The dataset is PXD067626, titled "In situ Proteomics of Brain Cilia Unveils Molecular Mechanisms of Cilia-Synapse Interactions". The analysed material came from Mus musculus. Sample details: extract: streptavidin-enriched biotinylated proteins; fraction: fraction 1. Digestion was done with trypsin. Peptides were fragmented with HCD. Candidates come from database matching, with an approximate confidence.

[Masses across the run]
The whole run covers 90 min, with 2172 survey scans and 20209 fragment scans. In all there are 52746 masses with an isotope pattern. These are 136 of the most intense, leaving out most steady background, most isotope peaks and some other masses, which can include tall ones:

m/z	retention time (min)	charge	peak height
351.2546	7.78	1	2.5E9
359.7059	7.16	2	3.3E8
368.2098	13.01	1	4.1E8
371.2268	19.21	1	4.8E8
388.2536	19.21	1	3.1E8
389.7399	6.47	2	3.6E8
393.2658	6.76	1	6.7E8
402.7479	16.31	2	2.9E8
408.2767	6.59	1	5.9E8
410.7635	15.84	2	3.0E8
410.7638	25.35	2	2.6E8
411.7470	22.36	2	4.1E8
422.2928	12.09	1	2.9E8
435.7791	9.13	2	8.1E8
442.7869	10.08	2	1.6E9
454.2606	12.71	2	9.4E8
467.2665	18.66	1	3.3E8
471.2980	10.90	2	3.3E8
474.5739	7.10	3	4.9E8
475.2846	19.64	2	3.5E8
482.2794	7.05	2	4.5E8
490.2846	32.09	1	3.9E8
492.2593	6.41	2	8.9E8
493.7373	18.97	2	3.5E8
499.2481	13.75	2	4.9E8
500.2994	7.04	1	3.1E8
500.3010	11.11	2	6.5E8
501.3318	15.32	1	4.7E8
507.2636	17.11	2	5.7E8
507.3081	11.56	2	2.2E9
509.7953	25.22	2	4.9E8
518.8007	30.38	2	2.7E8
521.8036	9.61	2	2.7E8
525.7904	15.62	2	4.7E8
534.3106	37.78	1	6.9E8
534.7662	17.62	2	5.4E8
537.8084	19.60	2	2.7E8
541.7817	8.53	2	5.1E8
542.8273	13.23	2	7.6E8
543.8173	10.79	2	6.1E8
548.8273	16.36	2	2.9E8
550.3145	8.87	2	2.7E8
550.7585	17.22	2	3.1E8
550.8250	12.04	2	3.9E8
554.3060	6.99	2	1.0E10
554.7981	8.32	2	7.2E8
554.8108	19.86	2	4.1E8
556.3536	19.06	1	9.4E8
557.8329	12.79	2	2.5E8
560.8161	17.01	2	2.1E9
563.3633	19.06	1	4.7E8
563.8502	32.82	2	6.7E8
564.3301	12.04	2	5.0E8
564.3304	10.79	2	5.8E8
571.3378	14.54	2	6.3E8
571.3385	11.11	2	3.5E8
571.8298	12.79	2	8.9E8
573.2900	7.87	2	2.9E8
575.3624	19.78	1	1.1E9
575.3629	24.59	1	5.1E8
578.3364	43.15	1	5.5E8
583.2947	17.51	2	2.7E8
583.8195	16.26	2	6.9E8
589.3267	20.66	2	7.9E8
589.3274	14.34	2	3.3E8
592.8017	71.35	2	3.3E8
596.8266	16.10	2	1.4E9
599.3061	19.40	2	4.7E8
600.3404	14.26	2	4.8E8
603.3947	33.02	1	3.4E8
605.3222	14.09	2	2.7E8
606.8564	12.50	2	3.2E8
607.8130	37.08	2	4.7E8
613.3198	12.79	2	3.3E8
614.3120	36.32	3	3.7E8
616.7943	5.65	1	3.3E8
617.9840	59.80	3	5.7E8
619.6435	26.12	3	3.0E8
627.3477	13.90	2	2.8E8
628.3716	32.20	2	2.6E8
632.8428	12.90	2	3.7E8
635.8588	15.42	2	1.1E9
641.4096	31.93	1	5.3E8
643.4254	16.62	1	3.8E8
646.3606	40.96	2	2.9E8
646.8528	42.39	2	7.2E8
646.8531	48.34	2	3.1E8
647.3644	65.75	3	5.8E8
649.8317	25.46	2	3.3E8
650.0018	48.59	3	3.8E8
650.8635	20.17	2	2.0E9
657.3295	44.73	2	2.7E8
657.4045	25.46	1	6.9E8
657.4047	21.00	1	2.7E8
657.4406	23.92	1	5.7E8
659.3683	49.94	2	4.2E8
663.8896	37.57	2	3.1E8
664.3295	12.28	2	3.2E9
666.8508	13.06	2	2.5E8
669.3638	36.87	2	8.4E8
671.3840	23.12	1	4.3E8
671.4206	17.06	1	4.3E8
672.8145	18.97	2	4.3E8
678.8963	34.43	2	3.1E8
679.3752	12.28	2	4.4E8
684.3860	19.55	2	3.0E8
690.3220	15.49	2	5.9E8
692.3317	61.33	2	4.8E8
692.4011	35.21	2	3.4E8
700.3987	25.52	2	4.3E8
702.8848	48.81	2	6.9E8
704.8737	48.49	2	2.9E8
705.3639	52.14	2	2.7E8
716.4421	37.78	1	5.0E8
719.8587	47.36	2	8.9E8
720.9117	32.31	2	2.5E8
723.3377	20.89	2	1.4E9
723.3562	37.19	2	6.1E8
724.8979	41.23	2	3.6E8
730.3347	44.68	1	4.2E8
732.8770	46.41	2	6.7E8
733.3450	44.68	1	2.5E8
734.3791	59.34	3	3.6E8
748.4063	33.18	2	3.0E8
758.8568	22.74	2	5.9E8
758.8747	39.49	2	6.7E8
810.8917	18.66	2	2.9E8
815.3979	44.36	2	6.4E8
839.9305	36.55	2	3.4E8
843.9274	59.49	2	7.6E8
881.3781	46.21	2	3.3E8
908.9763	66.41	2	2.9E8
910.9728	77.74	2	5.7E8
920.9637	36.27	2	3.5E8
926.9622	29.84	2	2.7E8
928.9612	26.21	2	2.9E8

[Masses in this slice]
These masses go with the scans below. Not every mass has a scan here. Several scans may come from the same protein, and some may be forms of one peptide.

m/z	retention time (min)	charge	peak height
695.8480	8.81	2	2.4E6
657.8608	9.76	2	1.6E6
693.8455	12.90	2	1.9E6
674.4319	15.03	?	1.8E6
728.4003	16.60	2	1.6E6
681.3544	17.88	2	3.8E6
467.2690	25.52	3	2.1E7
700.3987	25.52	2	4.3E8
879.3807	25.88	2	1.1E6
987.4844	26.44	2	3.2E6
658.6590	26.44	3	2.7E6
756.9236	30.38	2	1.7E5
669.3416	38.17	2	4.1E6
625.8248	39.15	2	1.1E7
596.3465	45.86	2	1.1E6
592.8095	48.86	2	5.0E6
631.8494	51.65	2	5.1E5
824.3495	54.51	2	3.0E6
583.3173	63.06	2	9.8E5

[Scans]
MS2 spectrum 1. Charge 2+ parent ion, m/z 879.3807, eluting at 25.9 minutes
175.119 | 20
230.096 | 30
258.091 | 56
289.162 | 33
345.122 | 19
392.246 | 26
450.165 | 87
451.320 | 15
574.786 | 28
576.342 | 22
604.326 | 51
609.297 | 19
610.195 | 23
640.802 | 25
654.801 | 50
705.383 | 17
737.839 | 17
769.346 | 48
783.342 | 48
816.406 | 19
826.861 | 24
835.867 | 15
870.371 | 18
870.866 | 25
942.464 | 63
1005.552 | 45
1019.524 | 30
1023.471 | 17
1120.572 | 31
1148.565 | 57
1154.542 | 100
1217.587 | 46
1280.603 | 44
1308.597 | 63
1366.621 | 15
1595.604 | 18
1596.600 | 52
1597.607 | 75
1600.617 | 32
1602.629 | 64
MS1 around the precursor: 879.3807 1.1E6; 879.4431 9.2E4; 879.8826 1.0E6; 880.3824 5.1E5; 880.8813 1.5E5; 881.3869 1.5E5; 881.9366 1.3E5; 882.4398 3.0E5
Sequences that fit:
* [TMTpro]-RDEWQEC[Carbamidomethyl]PC[Carbamidomethyl]SS (99%)
Protein: Kelch repeat and BTB domain-containing protein 11 (Kbtbd11, Q8BNW9)
What each peak is:
175.119 | 20 = ?
230.096 | 30 = ?
258.091 | 56 = ?
289.162 | 33 = ?
345.122 | 19 = internal PC[Carbamidomethyl]S
392.246 | 26 = ?
450.165 | 87 = y4
451.320 | 15 = ?
574.786 | 28 = b6^2+
576.342 | 22 = b2
604.326 | 51 = ?
609.297 | 19 = ?
610.195 | 23 = y5
640.802 | 25 = ?
654.801 | 50 = b7^2+
705.383 | 17 = b3
737.839 | 17 = ?
769.346 | 48 = ?
783.342 | 48 = b9^2+
816.406 | 19 = ?
826.861 | 24 = b10^2+
835.867 | 15 = ?
870.371 | 18 = parent-H2O^2+
870.866 | 25 = parent-NH3^2+
942.464 | 63 = ?
1005.552 | 45 = ?
1019.524 | 30 = b5
1023.471 | 17 = ?
1120.572 | 31 = a6
1148.565 | 57 = b6
1154.542 | 100 = ?
1217.587 | 46 = ?
1280.603 | 44 = a7
1308.597 | 63 = b7
1366.621 | 15 = ?
1595.604 | 18 = ?
1596.600 | 52 = ?
1597.607 | 75 = ?
1600.617 | 32 = ?
1602.629 | 64 = ?

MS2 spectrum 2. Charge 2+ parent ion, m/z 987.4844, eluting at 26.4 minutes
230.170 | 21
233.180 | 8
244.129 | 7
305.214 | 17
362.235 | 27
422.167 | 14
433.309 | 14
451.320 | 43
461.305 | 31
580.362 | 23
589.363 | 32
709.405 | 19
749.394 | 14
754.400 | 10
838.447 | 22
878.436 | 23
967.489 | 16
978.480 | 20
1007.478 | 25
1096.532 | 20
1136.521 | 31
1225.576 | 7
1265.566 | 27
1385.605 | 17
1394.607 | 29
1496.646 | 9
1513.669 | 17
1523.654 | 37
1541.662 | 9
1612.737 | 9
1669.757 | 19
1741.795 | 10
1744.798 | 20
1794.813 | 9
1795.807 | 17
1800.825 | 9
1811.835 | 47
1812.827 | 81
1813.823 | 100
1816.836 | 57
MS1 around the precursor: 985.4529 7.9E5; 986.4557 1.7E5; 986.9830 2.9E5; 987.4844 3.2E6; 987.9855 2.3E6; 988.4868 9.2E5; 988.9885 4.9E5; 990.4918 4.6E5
Sequences that fit:
* [TMTpro]-GVQC[Carbamidomethyl]EEEEEEK[TMTpro] (99%)
Protein: Gephyrin (Gphn, Q8BUV3)
What each peak is:
230.170 | 21 = ?
233.180 | 8 = ?
244.129 | 7 = ?
305.214 | 17 = intact tag
362.235 | 27 = b1
422.167 | 14 = ?
433.309 | 14 = a2
451.320 | 43 = y1
461.305 | 31 = b2
580.362 | 23 = y2
589.363 | 32 = b3
709.405 | 19 = y3
749.394 | 14 = b4
754.400 | 10 = ?
838.447 | 22 = y4
878.436 | 23 = b5
967.489 | 16 = y5
978.480 | 20 = parent-H2O^2+
1007.478 | 25 = b6
1096.532 | 20 = y6
1136.521 | 31 = b7
1225.576 | 7 = y7
1265.566 | 27 = b8
1385.605 | 17 = y8
1394.607 | 29 = b9
1496.646 | 9 = y9-NH3
1513.669 | 17 = y9
1523.654 | 37 = b10
1541.662 | 9 = ?
1612.737 | 9 = y10
1669.757 | 19 = ?
1741.795 | 10 = ?
1744.798 | 20 = ?
1794.813 | 9 = ?
1795.807 | 17 = ?
1800.825 | 9 = ?
1811.835 | 47 = ?
1812.827 | 81 = ?
1813.823 | 100 = ?
1816.836 | 57 = ?

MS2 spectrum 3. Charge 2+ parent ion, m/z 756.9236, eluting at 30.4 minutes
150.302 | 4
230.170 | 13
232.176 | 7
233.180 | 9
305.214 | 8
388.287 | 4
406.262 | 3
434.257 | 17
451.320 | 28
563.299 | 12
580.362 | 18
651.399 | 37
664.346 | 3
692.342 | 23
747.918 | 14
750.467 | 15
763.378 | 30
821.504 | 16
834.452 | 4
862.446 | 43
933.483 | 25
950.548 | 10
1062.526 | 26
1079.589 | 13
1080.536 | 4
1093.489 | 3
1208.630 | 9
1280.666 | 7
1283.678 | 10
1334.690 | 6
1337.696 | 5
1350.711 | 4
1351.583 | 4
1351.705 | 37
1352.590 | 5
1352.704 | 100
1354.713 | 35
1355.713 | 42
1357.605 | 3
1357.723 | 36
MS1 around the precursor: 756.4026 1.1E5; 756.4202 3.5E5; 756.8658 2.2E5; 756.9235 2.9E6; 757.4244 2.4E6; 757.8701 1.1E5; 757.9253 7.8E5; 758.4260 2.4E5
Sequences that fit:
* [TMTpro]-EEEAVAEK[TMTpro] (99%)
Protein: Microtubule-associated protein 9 (Map9, Q3TRR0)
What each peak is:
150.302 | 4 = ?
230.170 | 13 = ?
232.176 | 7 = ?
233.180 | 9 = ?
305.214 | 8 = intact tag
388.287 | 4 = ?
406.262 | 3 = a1
434.257 | 17 = b1
451.320 | 28 = y1
563.299 | 12 = b2
580.362 | 18 = y2
651.399 | 37 = y3
664.346 | 3 = a3
692.342 | 23 = b3
747.918 | 14 = parent-H2O^2+
750.467 | 15 = y4
763.378 | 30 = b4
821.504 | 16 = y5
834.452 | 4 = a5
862.446 | 43 = b5
933.483 | 25 = b6
950.548 | 10 = y6
1062.526 | 26 = b7
1079.589 | 13 = y7
1080.536 | 4 = ?
1093.489 | 3 = ?
1208.630 | 9 = ?
1280.666 | 7 = ?
1283.678 | 10 = ?
1334.690 | 6 = ?
1337.696 | 5 = ?
1350.711 | 4 = ?
1351.583 | 4 = ?
1351.705 | 37 = ?
1352.590 | 5 = ?
1352.704 | 100 = ?
1354.713 | 35 = ?
1355.713 | 42 = ?
1357.605 | 3 = ?
1357.723 | 36 = ?

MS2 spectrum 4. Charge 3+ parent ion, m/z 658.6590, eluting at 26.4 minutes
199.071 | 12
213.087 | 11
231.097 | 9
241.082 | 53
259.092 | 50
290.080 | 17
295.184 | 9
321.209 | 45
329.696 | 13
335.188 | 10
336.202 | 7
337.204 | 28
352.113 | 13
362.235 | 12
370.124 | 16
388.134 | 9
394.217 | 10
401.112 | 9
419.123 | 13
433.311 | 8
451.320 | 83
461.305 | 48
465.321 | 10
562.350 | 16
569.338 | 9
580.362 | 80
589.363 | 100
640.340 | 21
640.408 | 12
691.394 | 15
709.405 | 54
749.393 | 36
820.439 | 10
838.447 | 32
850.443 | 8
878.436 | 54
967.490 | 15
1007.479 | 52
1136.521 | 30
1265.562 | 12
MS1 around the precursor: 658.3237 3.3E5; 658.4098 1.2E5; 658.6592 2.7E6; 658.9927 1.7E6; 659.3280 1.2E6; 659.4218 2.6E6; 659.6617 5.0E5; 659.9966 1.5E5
The same neutral mass as scan 2, in a different charge state and at about the same time. Shared peaks include scan 2's b6, b7, b8, y1, y2, y3, y4 and y5.
Sequences that fit:
* [TMTpro]-GVQC[Carbamidomethyl]EEEEEEK[TMTpro] (99%)
Protein: Gephyrin (Gphn, Q8BUV3)
What each peak is:
199.071 | 12 = ?
213.087 | 11 = ?
231.097 | 9 = internal EE-CO
241.082 | 53 = internal EE-H2O
259.092 | 50 = internal EE
290.080 | 17 = internal C[Carbamidomethyl]E
295.184 | 9 = ?
321.209 | 45 = ?
329.696 | 13 = ?
335.188 | 10 = ?
336.202 | 7 = ?
337.204 | 28 = ?
352.113 | 13 = ?
362.235 | 12 = b1
370.124 | 16 = internal EEE-H2O
388.134 | 9 = internal EEE
394.217 | 10 = ?
401.112 | 9 = internal C[Carbamidomethyl]EE-H2O
419.123 | 13 = internal C[Carbamidomethyl]EE
433.311 | 8 = a2
451.320 | 83 = y1
461.305 | 48 = b2
465.321 | 10 = ?
562.350 | 16 = y2-H2O
569.338 | 9 = ?
580.362 | 80 = y2
589.363 | 100 = b3
640.340 | 21 = ?
640.408 | 12 = ?
691.394 | 15 = y3-H2O
709.405 | 54 = y3
749.393 | 36 = b4
820.439 | 10 = y4-H2O
838.447 | 32 = y4
850.443 | 8 = a5
878.436 | 54 = b5
967.490 | 15 = y5
1007.479 | 52 = b6
1136.521 | 30 = b7
1265.562 | 12 = b8

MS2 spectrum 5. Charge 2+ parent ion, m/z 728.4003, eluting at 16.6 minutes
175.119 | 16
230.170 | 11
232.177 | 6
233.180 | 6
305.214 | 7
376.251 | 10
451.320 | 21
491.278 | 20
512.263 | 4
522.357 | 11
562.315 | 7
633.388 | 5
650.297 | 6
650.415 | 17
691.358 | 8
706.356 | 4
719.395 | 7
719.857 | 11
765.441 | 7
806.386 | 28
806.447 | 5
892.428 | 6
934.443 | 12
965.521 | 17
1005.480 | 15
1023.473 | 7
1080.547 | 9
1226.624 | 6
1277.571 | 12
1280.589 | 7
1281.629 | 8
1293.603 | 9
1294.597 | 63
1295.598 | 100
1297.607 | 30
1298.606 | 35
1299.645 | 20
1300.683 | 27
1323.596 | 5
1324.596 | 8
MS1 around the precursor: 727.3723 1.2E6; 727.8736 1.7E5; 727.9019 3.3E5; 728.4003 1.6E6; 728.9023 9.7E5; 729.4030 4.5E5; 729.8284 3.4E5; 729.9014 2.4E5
Sequences that fit:
* [TMTpro]-ADAEDQAK[TMTpro] (99%)
Protein: Na(+)/dicarboxylate cotransporter 3 (Slc13a3, Q91Y63)
What each peak is:
175.119 | 16 = ?
230.170 | 11 = ?
232.177 | 6 = ?
233.180 | 6 = ?
305.214 | 7 = intact tag
376.251 | 10 = b1
451.320 | 21 = y1
491.278 | 20 = b2
512.263 | 4 = ?
522.357 | 11 = y2
562.315 | 7 = b3
633.388 | 5 = y3-NH3
650.297 | 6 = ?
650.415 | 17 = y3
691.358 | 8 = b4
706.356 | 4 = ?
719.395 | 7 = parent-H2O^2+
719.857 | 11 = ?
765.441 | 7 = y4
806.386 | 28 = b5
806.447 | 5 = ?
892.428 | 6 = ?
934.443 | 12 = b6
965.521 | 17 = y6
1005.480 | 15 = b7
1023.473 | 7 = ?
1080.547 | 9 = y7
1226.624 | 6 = ?
1277.571 | 12 = ?
1280.589 | 7 = ?
1281.629 | 8 = ?
1293.603 | 9 = ?
1294.597 | 63 = ?
1295.598 | 100 = ?
1297.607 | 30 = ?
1298.606 | 35 = ?
1299.645 | 20 = ?
1300.683 | 27 = ?
1323.596 | 5 = ?
1324.596 | 8 = ?

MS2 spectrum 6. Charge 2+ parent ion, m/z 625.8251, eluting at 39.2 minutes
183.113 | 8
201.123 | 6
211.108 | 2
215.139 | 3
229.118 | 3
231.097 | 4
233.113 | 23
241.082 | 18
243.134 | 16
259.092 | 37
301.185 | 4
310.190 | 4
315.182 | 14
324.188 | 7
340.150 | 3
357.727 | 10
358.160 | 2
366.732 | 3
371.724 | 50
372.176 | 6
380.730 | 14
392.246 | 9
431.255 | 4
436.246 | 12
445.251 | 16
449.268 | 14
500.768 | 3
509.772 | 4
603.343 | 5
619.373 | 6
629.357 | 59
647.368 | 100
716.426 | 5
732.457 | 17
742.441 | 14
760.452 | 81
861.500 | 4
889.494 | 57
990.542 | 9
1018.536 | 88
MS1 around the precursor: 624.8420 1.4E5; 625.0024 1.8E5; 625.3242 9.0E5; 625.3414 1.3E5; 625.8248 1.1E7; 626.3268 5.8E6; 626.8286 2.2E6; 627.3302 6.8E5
Sequences that fit:
* [TMTpro]-SGPTIEEVD (99%)
Protein: Heat shock cognate 71 kDa protein (Hspa8, P63017) (or a close relative)
What each peak is:
183.113 | 8 = ?
201.123 | 6 = internal EV-CO
211.108 | 2 = internal EV-H2O
215.139 | 3 = internal TI
229.118 | 3 = internal EV
231.097 | 4 = internal EE-CO
233.113 | 23 = y2
241.082 | 18 = internal EE-H2O
243.134 | 16 = internal IE
259.092 | 37 = internal EE
301.185 | 4 = ?
310.190 | 4 = ?
315.182 | 14 = ?
324.188 | 7 = ?
340.150 | 3 = internal EEV-H2O
357.727 | 10 = ?
358.160 | 2 = internal EEV
366.732 | 3 = ?
371.724 | 50 = ?
372.176 | 6 = internal IEE
380.730 | 14 = ?
392.246 | 9 = b1
431.255 | 4 = b2-H2O
436.246 | 12 = ?
445.251 | 16 = ?
449.268 | 14 = b2
500.768 | 3 = ?
509.772 | 4 = ?
603.343 | 5 = ?
619.373 | 6 = a4
629.357 | 59 = b4-H2O
647.368 | 100 = b4
716.426 | 5 = ?
732.457 | 17 = a5
742.441 | 14 = b5-H2O
760.452 | 81 = b5
861.500 | 4 = a6
889.494 | 57 = b6
990.542 | 9 = a7
1018.536 | 88 = b7

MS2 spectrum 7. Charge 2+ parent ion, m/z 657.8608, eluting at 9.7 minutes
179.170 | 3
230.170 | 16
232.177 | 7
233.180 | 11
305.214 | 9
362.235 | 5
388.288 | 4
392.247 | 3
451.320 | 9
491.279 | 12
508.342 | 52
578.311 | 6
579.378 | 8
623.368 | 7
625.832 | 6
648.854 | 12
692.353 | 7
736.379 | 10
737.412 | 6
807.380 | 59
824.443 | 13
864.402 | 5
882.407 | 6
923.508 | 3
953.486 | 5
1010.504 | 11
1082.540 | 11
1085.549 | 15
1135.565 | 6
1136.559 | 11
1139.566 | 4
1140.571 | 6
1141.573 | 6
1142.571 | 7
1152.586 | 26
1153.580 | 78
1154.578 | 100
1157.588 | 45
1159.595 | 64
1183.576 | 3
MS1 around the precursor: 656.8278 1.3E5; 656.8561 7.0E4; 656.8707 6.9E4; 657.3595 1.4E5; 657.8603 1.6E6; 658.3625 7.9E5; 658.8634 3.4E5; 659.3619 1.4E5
Sequences that fit:
* [TMTpro]-GESNDGK[TMTpro] (99%)
Protein: Tyrosine-protein phosphatase non-receptor type 11 (Ptpn11, P35235)
What each peak is:
179.170 | 3 = ?
230.170 | 16 = ?
232.177 | 7 = ?
233.180 | 11 = ?
305.214 | 9 = intact tag
362.235 | 5 = b1
388.288 | 4 = ?
392.247 | 3 = ?
451.320 | 9 = y1
491.279 | 12 = b2
508.342 | 52 = y2
578.311 | 6 = b3
579.378 | 8 = ?
623.368 | 7 = y3
625.832 | 6 = ?
648.854 | 12 = parent-H2O^2+
692.353 | 7 = b4
736.379 | 10 = ?
737.412 | 6 = y4
807.380 | 59 = b5
824.443 | 13 = y5
864.402 | 5 = b6
882.407 | 6 = ?
923.508 | 3 = ?
953.486 | 5 = y6
1010.504 | 11 = ?
1082.540 | 11 = ?
1085.549 | 15 = ?
1135.565 | 6 = ?
1136.559 | 11 = ?
1139.566 | 4 = ?
1140.571 | 6 = ?
1141.573 | 6 = ?
1142.571 | 7 = ?
1152.586 | 26 = ?
1153.580 | 78 = ?
1154.578 | 100 = ?
1157.588 | 45 = ?
1159.595 | 64 = ?
1183.576 | 3 = ?

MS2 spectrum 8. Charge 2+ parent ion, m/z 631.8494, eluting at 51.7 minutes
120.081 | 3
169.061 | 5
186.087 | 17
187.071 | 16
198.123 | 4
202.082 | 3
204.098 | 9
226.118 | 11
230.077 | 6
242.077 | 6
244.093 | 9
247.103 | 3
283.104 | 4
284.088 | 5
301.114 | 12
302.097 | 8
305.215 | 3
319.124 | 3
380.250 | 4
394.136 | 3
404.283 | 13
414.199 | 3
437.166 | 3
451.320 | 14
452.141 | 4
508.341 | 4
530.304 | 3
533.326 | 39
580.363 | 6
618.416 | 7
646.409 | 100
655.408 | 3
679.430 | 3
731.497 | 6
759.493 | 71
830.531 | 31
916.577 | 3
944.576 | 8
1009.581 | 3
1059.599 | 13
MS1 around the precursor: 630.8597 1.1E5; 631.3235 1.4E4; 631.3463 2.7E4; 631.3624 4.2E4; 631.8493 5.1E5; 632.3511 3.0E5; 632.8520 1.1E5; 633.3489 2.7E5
Sequences that fit:
* [TMTpro]-VEIIANDQG (99%)
Protein: Heat shock cognate 71 kDa protein (Hspa8, P63017) (or a close relative)
What each peak is:
120.081 | 3 = ?
169.061 | 5 = ?
186.087 | 17 = y2-H2O
187.071 | 16 = y2-NH3
198.123 | 4 = ?
202.082 | 3 = internal ND-CO
204.098 | 9 = y2
226.118 | 11 = ?
230.077 | 6 = internal ND
242.077 | 6 = ?
244.093 | 9 = internal DQ
247.103 | 3 = ?
283.104 | 4 = ?
284.088 | 5 = ?
301.114 | 12 = y3-H2O
302.097 | 8 = y3-NH3
305.215 | 3 = intact tag
319.124 | 3 = y3
380.250 | 4 = ?
394.136 | 3 = ?
404.283 | 13 = b1
414.199 | 3 = internal IAND
437.166 | 3 = ?
451.320 | 14 = ?
452.141 | 4 = ?
508.341 | 4 = ?
530.304 | 3 = ?
533.326 | 39 = b2
580.363 | 6 = ?
618.416 | 7 = a3
646.409 | 100 = b3
655.408 | 3 = ?
679.430 | 3 = ?
731.497 | 6 = a4
759.493 | 71 = b4
830.531 | 31 = b5
916.577 | 3 = a6
944.576 | 8 = b6
1009.581 | 3 = ?
1059.599 | 13 = b7

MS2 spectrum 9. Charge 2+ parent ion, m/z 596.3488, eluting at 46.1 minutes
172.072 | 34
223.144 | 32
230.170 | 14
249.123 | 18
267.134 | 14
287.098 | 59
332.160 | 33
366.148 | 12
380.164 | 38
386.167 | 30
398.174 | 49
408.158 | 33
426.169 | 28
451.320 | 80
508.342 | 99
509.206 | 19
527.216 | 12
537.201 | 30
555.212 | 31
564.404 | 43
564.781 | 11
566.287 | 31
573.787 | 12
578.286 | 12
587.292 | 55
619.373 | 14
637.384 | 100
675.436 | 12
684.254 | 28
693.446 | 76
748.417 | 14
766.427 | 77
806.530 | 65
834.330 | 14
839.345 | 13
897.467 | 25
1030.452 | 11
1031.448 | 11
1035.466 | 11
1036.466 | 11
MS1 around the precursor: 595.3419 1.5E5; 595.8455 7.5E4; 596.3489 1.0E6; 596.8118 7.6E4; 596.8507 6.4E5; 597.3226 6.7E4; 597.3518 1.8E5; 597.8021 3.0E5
Sequences that fit:
* NGDVIELK[TMTpro] (99%)
Protein: Tyrosine-protein phosphatase non-receptor type 11 (Ptpn11, P35235)
What each peak is:
172.072 | 34 = b2
223.144 | 32 = ?
230.170 | 14 = ?
249.123 | 18 = ?
267.134 | 14 = ?
287.098 | 59 = b3
332.160 | 33 = ?
366.148 | 12 = ?
380.164 | 38 = ?
386.167 | 30 = b4
398.174 | 49 = ?
408.158 | 33 = ?
426.169 | 28 = ?
451.320 | 80 = y1
508.342 | 99 = ?
509.206 | 19 = ?
527.216 | 12 = ?
537.201 | 30 = ?
555.212 | 31 = ?
564.404 | 43 = y2
564.781 | 11 = ?
566.287 | 31 = ?
573.787 | 12 = ?
578.286 | 12 = ?
587.292 | 55 = ?
619.373 | 14 = ?
637.384 | 100 = ?
675.436 | 12 = y3-H2O
684.254 | 28 = ?
693.446 | 76 = y3
748.417 | 14 = ?
766.427 | 77 = ?
806.530 | 65 = y4
834.330 | 14 = ?
839.345 | 13 = ?
897.467 | 25 = ?
1030.452 | 11 = ?
1031.448 | 11 = ?
1035.466 | 11 = ?
1036.466 | 11 = ?

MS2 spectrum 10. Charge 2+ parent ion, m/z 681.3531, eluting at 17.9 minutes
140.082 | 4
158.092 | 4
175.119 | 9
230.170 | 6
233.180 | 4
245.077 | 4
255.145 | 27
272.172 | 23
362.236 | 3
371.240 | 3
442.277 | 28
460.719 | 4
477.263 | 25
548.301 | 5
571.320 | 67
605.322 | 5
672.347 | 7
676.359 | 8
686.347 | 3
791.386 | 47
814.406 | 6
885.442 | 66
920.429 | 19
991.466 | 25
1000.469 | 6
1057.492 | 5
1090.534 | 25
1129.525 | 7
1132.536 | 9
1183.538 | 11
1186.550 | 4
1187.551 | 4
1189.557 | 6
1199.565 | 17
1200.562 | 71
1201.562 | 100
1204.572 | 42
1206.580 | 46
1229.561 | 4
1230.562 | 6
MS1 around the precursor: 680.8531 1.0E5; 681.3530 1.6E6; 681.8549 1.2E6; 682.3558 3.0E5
Sequences that fit:
* [TMTpro]-GDAGADEAVPR (99%)
Protein: DOMON domain-containing protein FRRS1L (Frrs1l, B1AXV0)
What each peak is:
140.082 | 4 = ?
158.092 | 4 = y1-NH3
175.119 | 9 = y1
230.170 | 6 = ?
233.180 | 4 = ?
245.077 | 4 = internal DE
255.145 | 27 = y2-NH3
272.172 | 23 = y2
362.236 | 3 = b1
371.240 | 3 = y3
442.277 | 28 = y4
460.719 | 4 = ?
477.263 | 25 = b2
548.301 | 5 = b3
571.320 | 67 = y5
605.322 | 5 = b4
672.347 | 7 = parent-H2O^2+
676.359 | 8 = b5
686.347 | 3 = y6
791.386 | 47 = b6
814.406 | 6 = y8
885.442 | 66 = y9
920.429 | 19 = b7
991.466 | 25 = b8
1000.469 | 6 = y10
1057.492 | 5 = ?
1090.534 | 25 = b9
1129.525 | 7 = ?
1132.536 | 9 = ?
1183.538 | 11 = ?
1186.550 | 4 = ?
1187.551 | 4 = ?
1189.557 | 6 = ?
1199.565 | 17 = ?
1200.562 | 71 = ?
1201.562 | 100 = ?
1204.572 | 42 = ?
1206.580 | 46 = ?
1229.561 | 4 = ?
1230.562 | 6 = ?

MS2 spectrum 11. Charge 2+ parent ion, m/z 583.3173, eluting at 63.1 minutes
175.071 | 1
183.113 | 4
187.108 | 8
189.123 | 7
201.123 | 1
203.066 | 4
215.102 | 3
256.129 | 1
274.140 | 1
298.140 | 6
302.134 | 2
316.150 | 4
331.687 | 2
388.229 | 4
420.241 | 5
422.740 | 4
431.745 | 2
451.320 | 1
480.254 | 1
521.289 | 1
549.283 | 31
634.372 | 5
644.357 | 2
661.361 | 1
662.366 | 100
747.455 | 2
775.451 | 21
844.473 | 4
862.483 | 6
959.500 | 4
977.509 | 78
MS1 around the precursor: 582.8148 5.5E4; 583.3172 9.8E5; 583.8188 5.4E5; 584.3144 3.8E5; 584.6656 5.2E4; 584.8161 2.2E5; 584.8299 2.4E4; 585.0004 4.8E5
Sequences that fit:
* [TMTpro]-DEILSDVA (99%)
Protein: Cysteine protease ATG4B (Atg4b, Q8BGE6)
What each peak is:
175.071 | 1 = internal SD-CO
183.113 | 4 = internal LS-H2O
187.108 | 8 = internal DV-CO
189.123 | 7 = y2
201.123 | 1 = internal LS
203.066 | 4 = internal SD
215.102 | 3 = internal DV
256.129 | 1 = ?
274.140 | 1 = ?
298.140 | 6 = internal LSD-H2O
302.134 | 2 = internal SDV
316.150 | 4 = internal LSD
331.687 | 2 = ?
388.229 | 4 = ?
420.241 | 5 = b1
422.740 | 4 = ?
431.745 | 2 = ?
451.320 | 1 = ?
480.254 | 1 = ?
521.289 | 1 = a2
549.283 | 31 = b2
634.372 | 5 = a3
644.357 | 2 = b3-H2O
661.361 | 1 = ?
662.366 | 100 = b3
747.455 | 2 = a4
775.451 | 21 = b4
844.473 | 4 = b5-H2O
862.483 | 6 = b5
959.500 | 4 = b6-H2O
977.509 | 78 = b6

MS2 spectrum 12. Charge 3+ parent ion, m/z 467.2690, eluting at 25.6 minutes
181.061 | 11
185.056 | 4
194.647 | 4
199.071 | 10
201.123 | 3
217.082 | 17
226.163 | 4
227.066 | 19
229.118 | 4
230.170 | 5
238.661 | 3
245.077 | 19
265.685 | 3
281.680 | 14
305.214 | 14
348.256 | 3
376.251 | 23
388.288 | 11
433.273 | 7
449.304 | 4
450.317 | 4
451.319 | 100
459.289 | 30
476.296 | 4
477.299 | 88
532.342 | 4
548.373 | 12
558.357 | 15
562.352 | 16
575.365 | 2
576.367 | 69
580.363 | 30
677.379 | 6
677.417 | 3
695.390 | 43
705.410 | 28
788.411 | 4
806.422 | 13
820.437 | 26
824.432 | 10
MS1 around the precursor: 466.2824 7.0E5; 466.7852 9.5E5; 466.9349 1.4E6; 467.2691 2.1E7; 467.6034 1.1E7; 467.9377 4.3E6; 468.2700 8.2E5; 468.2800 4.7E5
Sequences that fit:
* [TMTpro]-ATVEDEK[TMTpro] (99%)
Protein: Heat shock cognate 71 kDa protein (Hspa8, P63017)
What each peak is:
181.061 | 11 = ?
185.056 | 4 = ?
194.647 | 4 = ?
199.071 | 10 = ?
201.123 | 3 = internal TV
217.082 | 17 = internal ED-CO
226.163 | 4 = y1^2+
227.066 | 19 = internal ED-H2O
229.118 | 4 = internal VE
230.170 | 5 = ?
238.661 | 3 = ?
245.077 | 19 = internal ED
265.685 | 3 = ?
281.680 | 14 = y2-H2O^2+
305.214 | 14 = intact tag
348.256 | 3 = a1
376.251 | 23 = b1
388.288 | 11 = ?
433.273 | 7 = ?
449.304 | 4 = a2
450.317 | 4 = ?
451.319 | 100 = y1
459.289 | 30 = b2-H2O
476.296 | 4 = ?
477.299 | 88 = b2
532.342 | 4 = ?
548.373 | 12 = a3
558.357 | 15 = b3-H2O
562.352 | 16 = y2-H2O
575.365 | 2 = ?
576.367 | 69 = b3
580.363 | 30 = y2
677.379 | 6 = y3-H2O
677.417 | 3 = a4
695.390 | 43 = y3
705.410 | 28 = b4
788.411 | 4 = ?
806.422 | 13 = y4-H2O
820.437 | 26 = b5
824.432 | 10 = y4

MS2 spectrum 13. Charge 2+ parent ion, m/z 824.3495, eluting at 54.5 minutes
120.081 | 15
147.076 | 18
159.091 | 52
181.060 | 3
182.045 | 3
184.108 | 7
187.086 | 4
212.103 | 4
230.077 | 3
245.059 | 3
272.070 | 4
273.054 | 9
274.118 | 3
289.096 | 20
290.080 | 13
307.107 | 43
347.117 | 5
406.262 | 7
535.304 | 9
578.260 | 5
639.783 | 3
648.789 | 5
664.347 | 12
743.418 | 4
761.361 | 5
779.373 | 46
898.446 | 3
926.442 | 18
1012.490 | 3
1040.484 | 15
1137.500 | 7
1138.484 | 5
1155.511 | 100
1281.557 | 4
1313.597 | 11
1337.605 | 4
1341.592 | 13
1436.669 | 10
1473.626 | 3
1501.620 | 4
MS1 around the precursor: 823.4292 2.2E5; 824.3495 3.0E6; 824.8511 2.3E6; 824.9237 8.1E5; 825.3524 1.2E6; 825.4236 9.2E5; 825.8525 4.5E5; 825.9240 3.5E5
Sequences that fit:
* [TMTpro]-TEEDFNDWC[Carbamidomethyl]Q (99%)
Protein: Cysteine protease ATG4B (Atg4b, Q8BGE6)
What each peak is:
120.081 | 15 = imm. F
147.076 | 18 = y1
159.091 | 52 = imm. W
181.060 | 3 = ?
182.045 | 3 = ?
184.108 | 7 = ?
187.086 | 4 = ?
212.103 | 4 = ?
230.077 | 3 = internal ND
245.059 | 3 = ?
272.070 | 4 = ?
273.054 | 9 = ?
274.118 | 3 = ?
289.096 | 20 = y2-H2O
290.080 | 13 = y2-NH3
307.107 | 43 = y2
347.117 | 5 = internal WC[Carbamidomethyl]
406.262 | 7 = b1
535.304 | 9 = b2
578.260 | 5 = ?
639.783 | 3 = ?
648.789 | 5 = ?
664.347 | 12 = b3
743.418 | 4 = ?
761.361 | 5 = b4-H2O
779.373 | 46 = b4
898.446 | 3 = a5
926.442 | 18 = b5
1012.490 | 3 = a6
1040.484 | 15 = b6
1137.500 | 7 = b7-H2O
1138.484 | 5 = b7-NH3
1155.511 | 100 = b7
1281.557 | 4 = ?
1313.597 | 11 = a8
1337.605 | 4 = ?
1341.592 | 13 = b8
1436.669 | 10 = ?
1473.626 | 3 = a9
1501.620 | 4 = b9

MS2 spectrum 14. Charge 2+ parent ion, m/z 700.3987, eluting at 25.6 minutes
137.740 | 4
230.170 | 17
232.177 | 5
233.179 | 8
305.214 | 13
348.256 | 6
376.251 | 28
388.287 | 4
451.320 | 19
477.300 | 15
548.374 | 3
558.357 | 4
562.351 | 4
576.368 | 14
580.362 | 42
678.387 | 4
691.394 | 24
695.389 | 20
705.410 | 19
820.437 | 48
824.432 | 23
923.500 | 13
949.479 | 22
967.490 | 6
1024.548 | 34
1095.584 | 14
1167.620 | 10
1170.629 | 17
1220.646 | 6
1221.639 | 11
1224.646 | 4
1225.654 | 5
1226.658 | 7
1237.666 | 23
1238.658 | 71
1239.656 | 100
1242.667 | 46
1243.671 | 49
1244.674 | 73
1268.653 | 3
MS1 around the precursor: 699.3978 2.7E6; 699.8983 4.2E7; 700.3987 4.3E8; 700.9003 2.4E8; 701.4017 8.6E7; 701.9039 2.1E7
Same neutral mass as scan 12, in a different charge state and at about the same time. Shared peaks include scan 12's b2, b3, b4, b5, y1, y2, y3 and y4.
Sequences that fit:
* [TMTpro]-ATVEDEK[TMTpro] (99%)
Protein: Heat shock cognate 71 kDa protein (Hspa8, P63017)
What each peak is:
137.740 | 4 = ?
230.170 | 17 = ?
232.177 | 5 = ?
233.179 | 8 = ?
305.214 | 13 = intact tag
348.256 | 6 = a1
376.251 | 28 = b1
388.287 | 4 = ?
451.320 | 19 = y1
477.300 | 15 = b2
548.374 | 3 = a3
558.357 | 4 = b3-H2O
562.351 | 4 = y2-H2O
576.368 | 14 = b3
580.362 | 42 = y2
678.387 | 4 = ?
691.394 | 24 = parent-H2O^2+
695.389 | 20 = y3
705.410 | 19 = b4
820.437 | 48 = b5
824.432 | 23 = y4
923.500 | 13 = y5
949.479 | 22 = b6
967.490 | 6 = ?
1024.548 | 34 = y6
1095.584 | 14 = ?
1167.620 | 10 = ?
1170.629 | 17 = ?
1220.646 | 6 = ?
1221.639 | 11 = ?
1224.646 | 4 = ?
1225.654 | 5 = ?
1226.658 | 7 = ?
1237.666 | 23 = ?
1238.658 | 71 = ?
1239.656 | 100 = ?
1242.667 | 46 = ?
1243.671 | 49 = ?
1244.674 | 73 = ?
1268.653 | 3 = ?

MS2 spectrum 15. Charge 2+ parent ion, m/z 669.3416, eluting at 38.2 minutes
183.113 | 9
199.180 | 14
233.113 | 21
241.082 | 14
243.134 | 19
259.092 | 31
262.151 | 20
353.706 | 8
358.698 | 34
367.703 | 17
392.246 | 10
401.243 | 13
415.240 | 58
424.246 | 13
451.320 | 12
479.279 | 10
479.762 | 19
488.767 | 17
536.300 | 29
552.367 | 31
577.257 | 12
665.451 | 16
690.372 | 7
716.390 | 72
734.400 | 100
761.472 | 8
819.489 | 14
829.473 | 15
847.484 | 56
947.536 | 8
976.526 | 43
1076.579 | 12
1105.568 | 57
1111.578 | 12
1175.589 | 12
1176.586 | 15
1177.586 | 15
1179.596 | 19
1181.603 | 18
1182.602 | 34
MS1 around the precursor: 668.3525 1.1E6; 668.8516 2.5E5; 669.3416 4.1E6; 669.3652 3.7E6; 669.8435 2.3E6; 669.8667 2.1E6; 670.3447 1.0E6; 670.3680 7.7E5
Compared with scan 6, this peptide measures about 87.03 Da heavier. Recurring here: that scan's b1 and y2. Moved by the same mass: scan 6's b2 to 536.300 (b3 here), b4 to 734.400 (b5 here), b5 to 847.484 (b6 here), b6 to 976.526 (b7 here), b7 to 1105.568 (b8 here).
Sequences that fit:
* [TMTpro]-SSGPTIEEVD (99%)
Protein: Heat shock cognate 71 kDa protein (Hspa8, P63017)
What each peak is:
183.113 | 9 = ?
199.180 | 14 = ?
233.113 | 21 = y2
241.082 | 14 = internal EE-H2O
243.134 | 19 = internal IE
259.092 | 31 = internal EE
262.151 | 20 = ?
353.706 | 8 = ?
358.698 | 34 = ?
367.703 | 17 = ?
392.246 | 10 = b1
401.243 | 13 = ?
415.240 | 58 = ?
424.246 | 13 = ?
451.320 | 12 = ?
479.279 | 10 = b2
479.762 | 19 = ?
488.767 | 17 = ?
536.300 | 29 = b3
552.367 | 31 = ?
577.257 | 12 = ?
665.451 | 16 = ?
690.372 | 7 = ?
716.390 | 72 = b5-H2O
734.400 | 100 = b5
761.472 | 8 = ?
819.489 | 14 = a6
829.473 | 15 = b6-H2O
847.484 | 56 = b6
947.536 | 8 = ?
976.526 | 43 = b7
1076.579 | 12 = ?
1105.568 | 57 = b8
1111.578 | 12 = ?
1175.589 | 12 = ?
1176.586 | 15 = ?
1177.586 | 15 = ?
1179.596 | 19 = ?
1181.603 | 18 = ?
1182.602 | 34 = ?

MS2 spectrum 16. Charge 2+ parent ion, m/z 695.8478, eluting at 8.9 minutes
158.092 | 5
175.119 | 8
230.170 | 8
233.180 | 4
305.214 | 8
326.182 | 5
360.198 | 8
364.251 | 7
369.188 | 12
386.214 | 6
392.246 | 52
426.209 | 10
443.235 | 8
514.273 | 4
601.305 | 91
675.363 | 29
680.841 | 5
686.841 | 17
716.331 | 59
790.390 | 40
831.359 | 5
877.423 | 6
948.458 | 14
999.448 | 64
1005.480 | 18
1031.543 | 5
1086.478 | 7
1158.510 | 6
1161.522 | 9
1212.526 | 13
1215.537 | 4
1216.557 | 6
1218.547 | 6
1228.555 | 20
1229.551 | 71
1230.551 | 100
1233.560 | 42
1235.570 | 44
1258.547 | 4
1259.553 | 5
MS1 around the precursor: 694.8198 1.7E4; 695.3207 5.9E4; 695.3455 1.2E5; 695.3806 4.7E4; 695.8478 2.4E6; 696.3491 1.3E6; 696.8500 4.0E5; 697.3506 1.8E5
Sequences that fit:
* [TMTpro]-SPADDSAGPGGR (99%)
Protein: DOMON domain-containing protein FRRS1L (Frrs1l, B1AXV0)
What each peak is:
158.092 | 5 = y1-NH3
175.119 | 8 = y1
230.170 | 8 = ?
233.180 | 4 = ?
305.214 | 8 = intact tag
326.182 | 5 = ?
360.198 | 8 = ?
364.251 | 7 = a1
369.188 | 12 = y4-NH3
386.214 | 6 = y4
392.246 | 52 = b1
426.209 | 10 = y5-NH3
443.235 | 8 = y5
514.273 | 4 = y6
601.305 | 91 = y7
675.363 | 29 = b4
680.841 | 5 = ?
686.841 | 17 = parent-H2O^2+
716.331 | 59 = y8
790.390 | 40 = b5
831.359 | 5 = y9
877.423 | 6 = b6
948.458 | 14 = b7
999.448 | 64 = y11
1005.480 | 18 = b8
1031.543 | 5 = ?
1086.478 | 7 = ?
1158.510 | 6 = ?
1161.522 | 9 = ?
1212.526 | 13 = ?
1215.537 | 4 = ?
1216.557 | 6 = ?
1218.547 | 6 = ?
1228.555 | 20 = ?
1229.551 | 71 = ?
1230.551 | 100 = ?
1233.560 | 42 = ?
1235.570 | 44 = ?
1258.547 | 4 = ?
1259.553 | 5 = ?

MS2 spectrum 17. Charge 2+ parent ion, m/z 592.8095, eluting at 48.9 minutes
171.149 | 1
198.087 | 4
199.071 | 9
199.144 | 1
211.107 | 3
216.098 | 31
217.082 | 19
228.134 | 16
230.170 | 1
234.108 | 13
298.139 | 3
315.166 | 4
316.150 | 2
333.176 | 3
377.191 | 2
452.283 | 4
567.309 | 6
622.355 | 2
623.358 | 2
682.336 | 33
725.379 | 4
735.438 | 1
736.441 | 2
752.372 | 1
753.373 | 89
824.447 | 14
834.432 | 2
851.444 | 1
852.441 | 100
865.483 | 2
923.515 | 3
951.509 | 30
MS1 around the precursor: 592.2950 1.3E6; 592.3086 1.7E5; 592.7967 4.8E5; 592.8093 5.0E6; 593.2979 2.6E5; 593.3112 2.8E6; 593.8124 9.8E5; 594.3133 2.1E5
Sequences that fit:
* [TMTpro]-FDDAVVQS (99%)
Protein: Heat shock cognate 71 kDa protein (Hspa8, P63017)
What each peak is:
171.149 | 1 = internal VV-CO
198.087 | 4 = ?
199.071 | 9 = ?
199.144 | 1 = internal VV
211.107 | 3 = ?
216.098 | 31 = y2-H2O
217.082 | 19 = y2-NH3
228.134 | 16 = internal VQ
230.170 | 1 = ?
234.108 | 13 = y2
298.139 | 3 = ?
315.166 | 4 = y3-H2O
316.150 | 2 = y3-NH3
333.176 | 3 = y3
377.191 | 2 = ?
452.283 | 4 = b1
567.309 | 6 = b2
622.355 | 2 = ?
623.358 | 2 = ?
682.336 | 33 = b3
725.379 | 4 = a4
735.438 | 1 = ?
736.441 | 2 = ?
752.372 | 1 = ?
753.373 | 89 = b4
824.447 | 14 = a5
834.432 | 2 = b5-H2O
851.444 | 1 = ?
852.441 | 100 = b5
865.483 | 2 = ?
923.515 | 3 = a6
951.509 | 30 = b6

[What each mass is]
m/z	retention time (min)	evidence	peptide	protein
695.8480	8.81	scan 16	[TMTpro]-SPADDSAGPGGR	Frrs1l
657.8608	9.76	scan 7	[TMTpro]-GESNDGK[TMTpro]	Ptpn11
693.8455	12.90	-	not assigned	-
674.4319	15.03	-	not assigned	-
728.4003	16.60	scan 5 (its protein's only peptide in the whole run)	[TMTpro]-ADAEDQAK[TMTpro]	Slc13a3 (rests on one peptide)
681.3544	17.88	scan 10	[TMTpro]-GDAGADEAVPR	Frrs1l
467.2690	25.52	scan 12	[TMTpro]-ATVEDEK[TMTpro]	Hspa8
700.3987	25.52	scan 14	[TMTpro]-ATVEDEK[TMTpro]	Hspa8
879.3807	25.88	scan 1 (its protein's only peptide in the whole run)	[TMTpro]-RDEWQEC[Carbamidomethyl]PC[Carbamidomethyl]SS	Kbtbd11 (rests on one peptide)
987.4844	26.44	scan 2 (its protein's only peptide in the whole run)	[TMTpro]-GVQC[Carbamidomethyl]EEEEEEK[TMTpro]	Gphn (rests on one peptide)
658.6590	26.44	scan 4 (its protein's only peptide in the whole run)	[TMTpro]-GVQC[Carbamidomethyl]EEEEEEK[TMTpro]	Gphn (rests on one peptide)
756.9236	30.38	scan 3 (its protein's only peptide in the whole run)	[TMTpro]-EEEAVAEK[TMTpro]	Map9 (rests on one peptide)
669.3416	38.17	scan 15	[TMTpro]-SSGPTIEEVD	Hspa8
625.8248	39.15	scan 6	[TMTpro]-SGPTIEEVD	Hspa8 (or a close relative)
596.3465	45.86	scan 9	NGDVIELK[TMTpro]	Ptpn11
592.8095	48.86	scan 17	[TMTpro]-FDDAVVQS	Hspa8
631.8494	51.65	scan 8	[TMTpro]-VEIIANDQG	Hspa8 (or a close relative)
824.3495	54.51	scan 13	[TMTpro]-TEEDFNDWC[Carbamidomethyl]Q	Atg4b
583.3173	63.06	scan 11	[TMTpro]-DEILSDVA	Atg4b

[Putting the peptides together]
- Scans 6, 8, 12, 14, 15 and 17: 5 peptides of Heat shock cognate 71 kDa protein (Hspa8, P63017). These scans cover residues 26-34, 78-85, 551-557 and 637-646 of its 646 residues. 2 of the peptides could also come from a close relative.
- Scans 7 and 9: 2 peptides of Tyrosine-protein phosphatase non-receptor type 11 (Ptpn11, P35235). These scans cover residues 92-99 and 158-164 of its 593 residues.
- Scans 10 and 16: 2 peptides of DOMON domain-containing protein FRRS1L (Frrs1l, B1AXV0). These scans cover residues 29-40 and 48-58 of its 293 residues.
- Scans 11 and 13: 2 peptides of Cysteine protease ATG4B (Atg4b, Q8BGE6). These scans cover residues 40-47 and 325-334 of its 393 residues.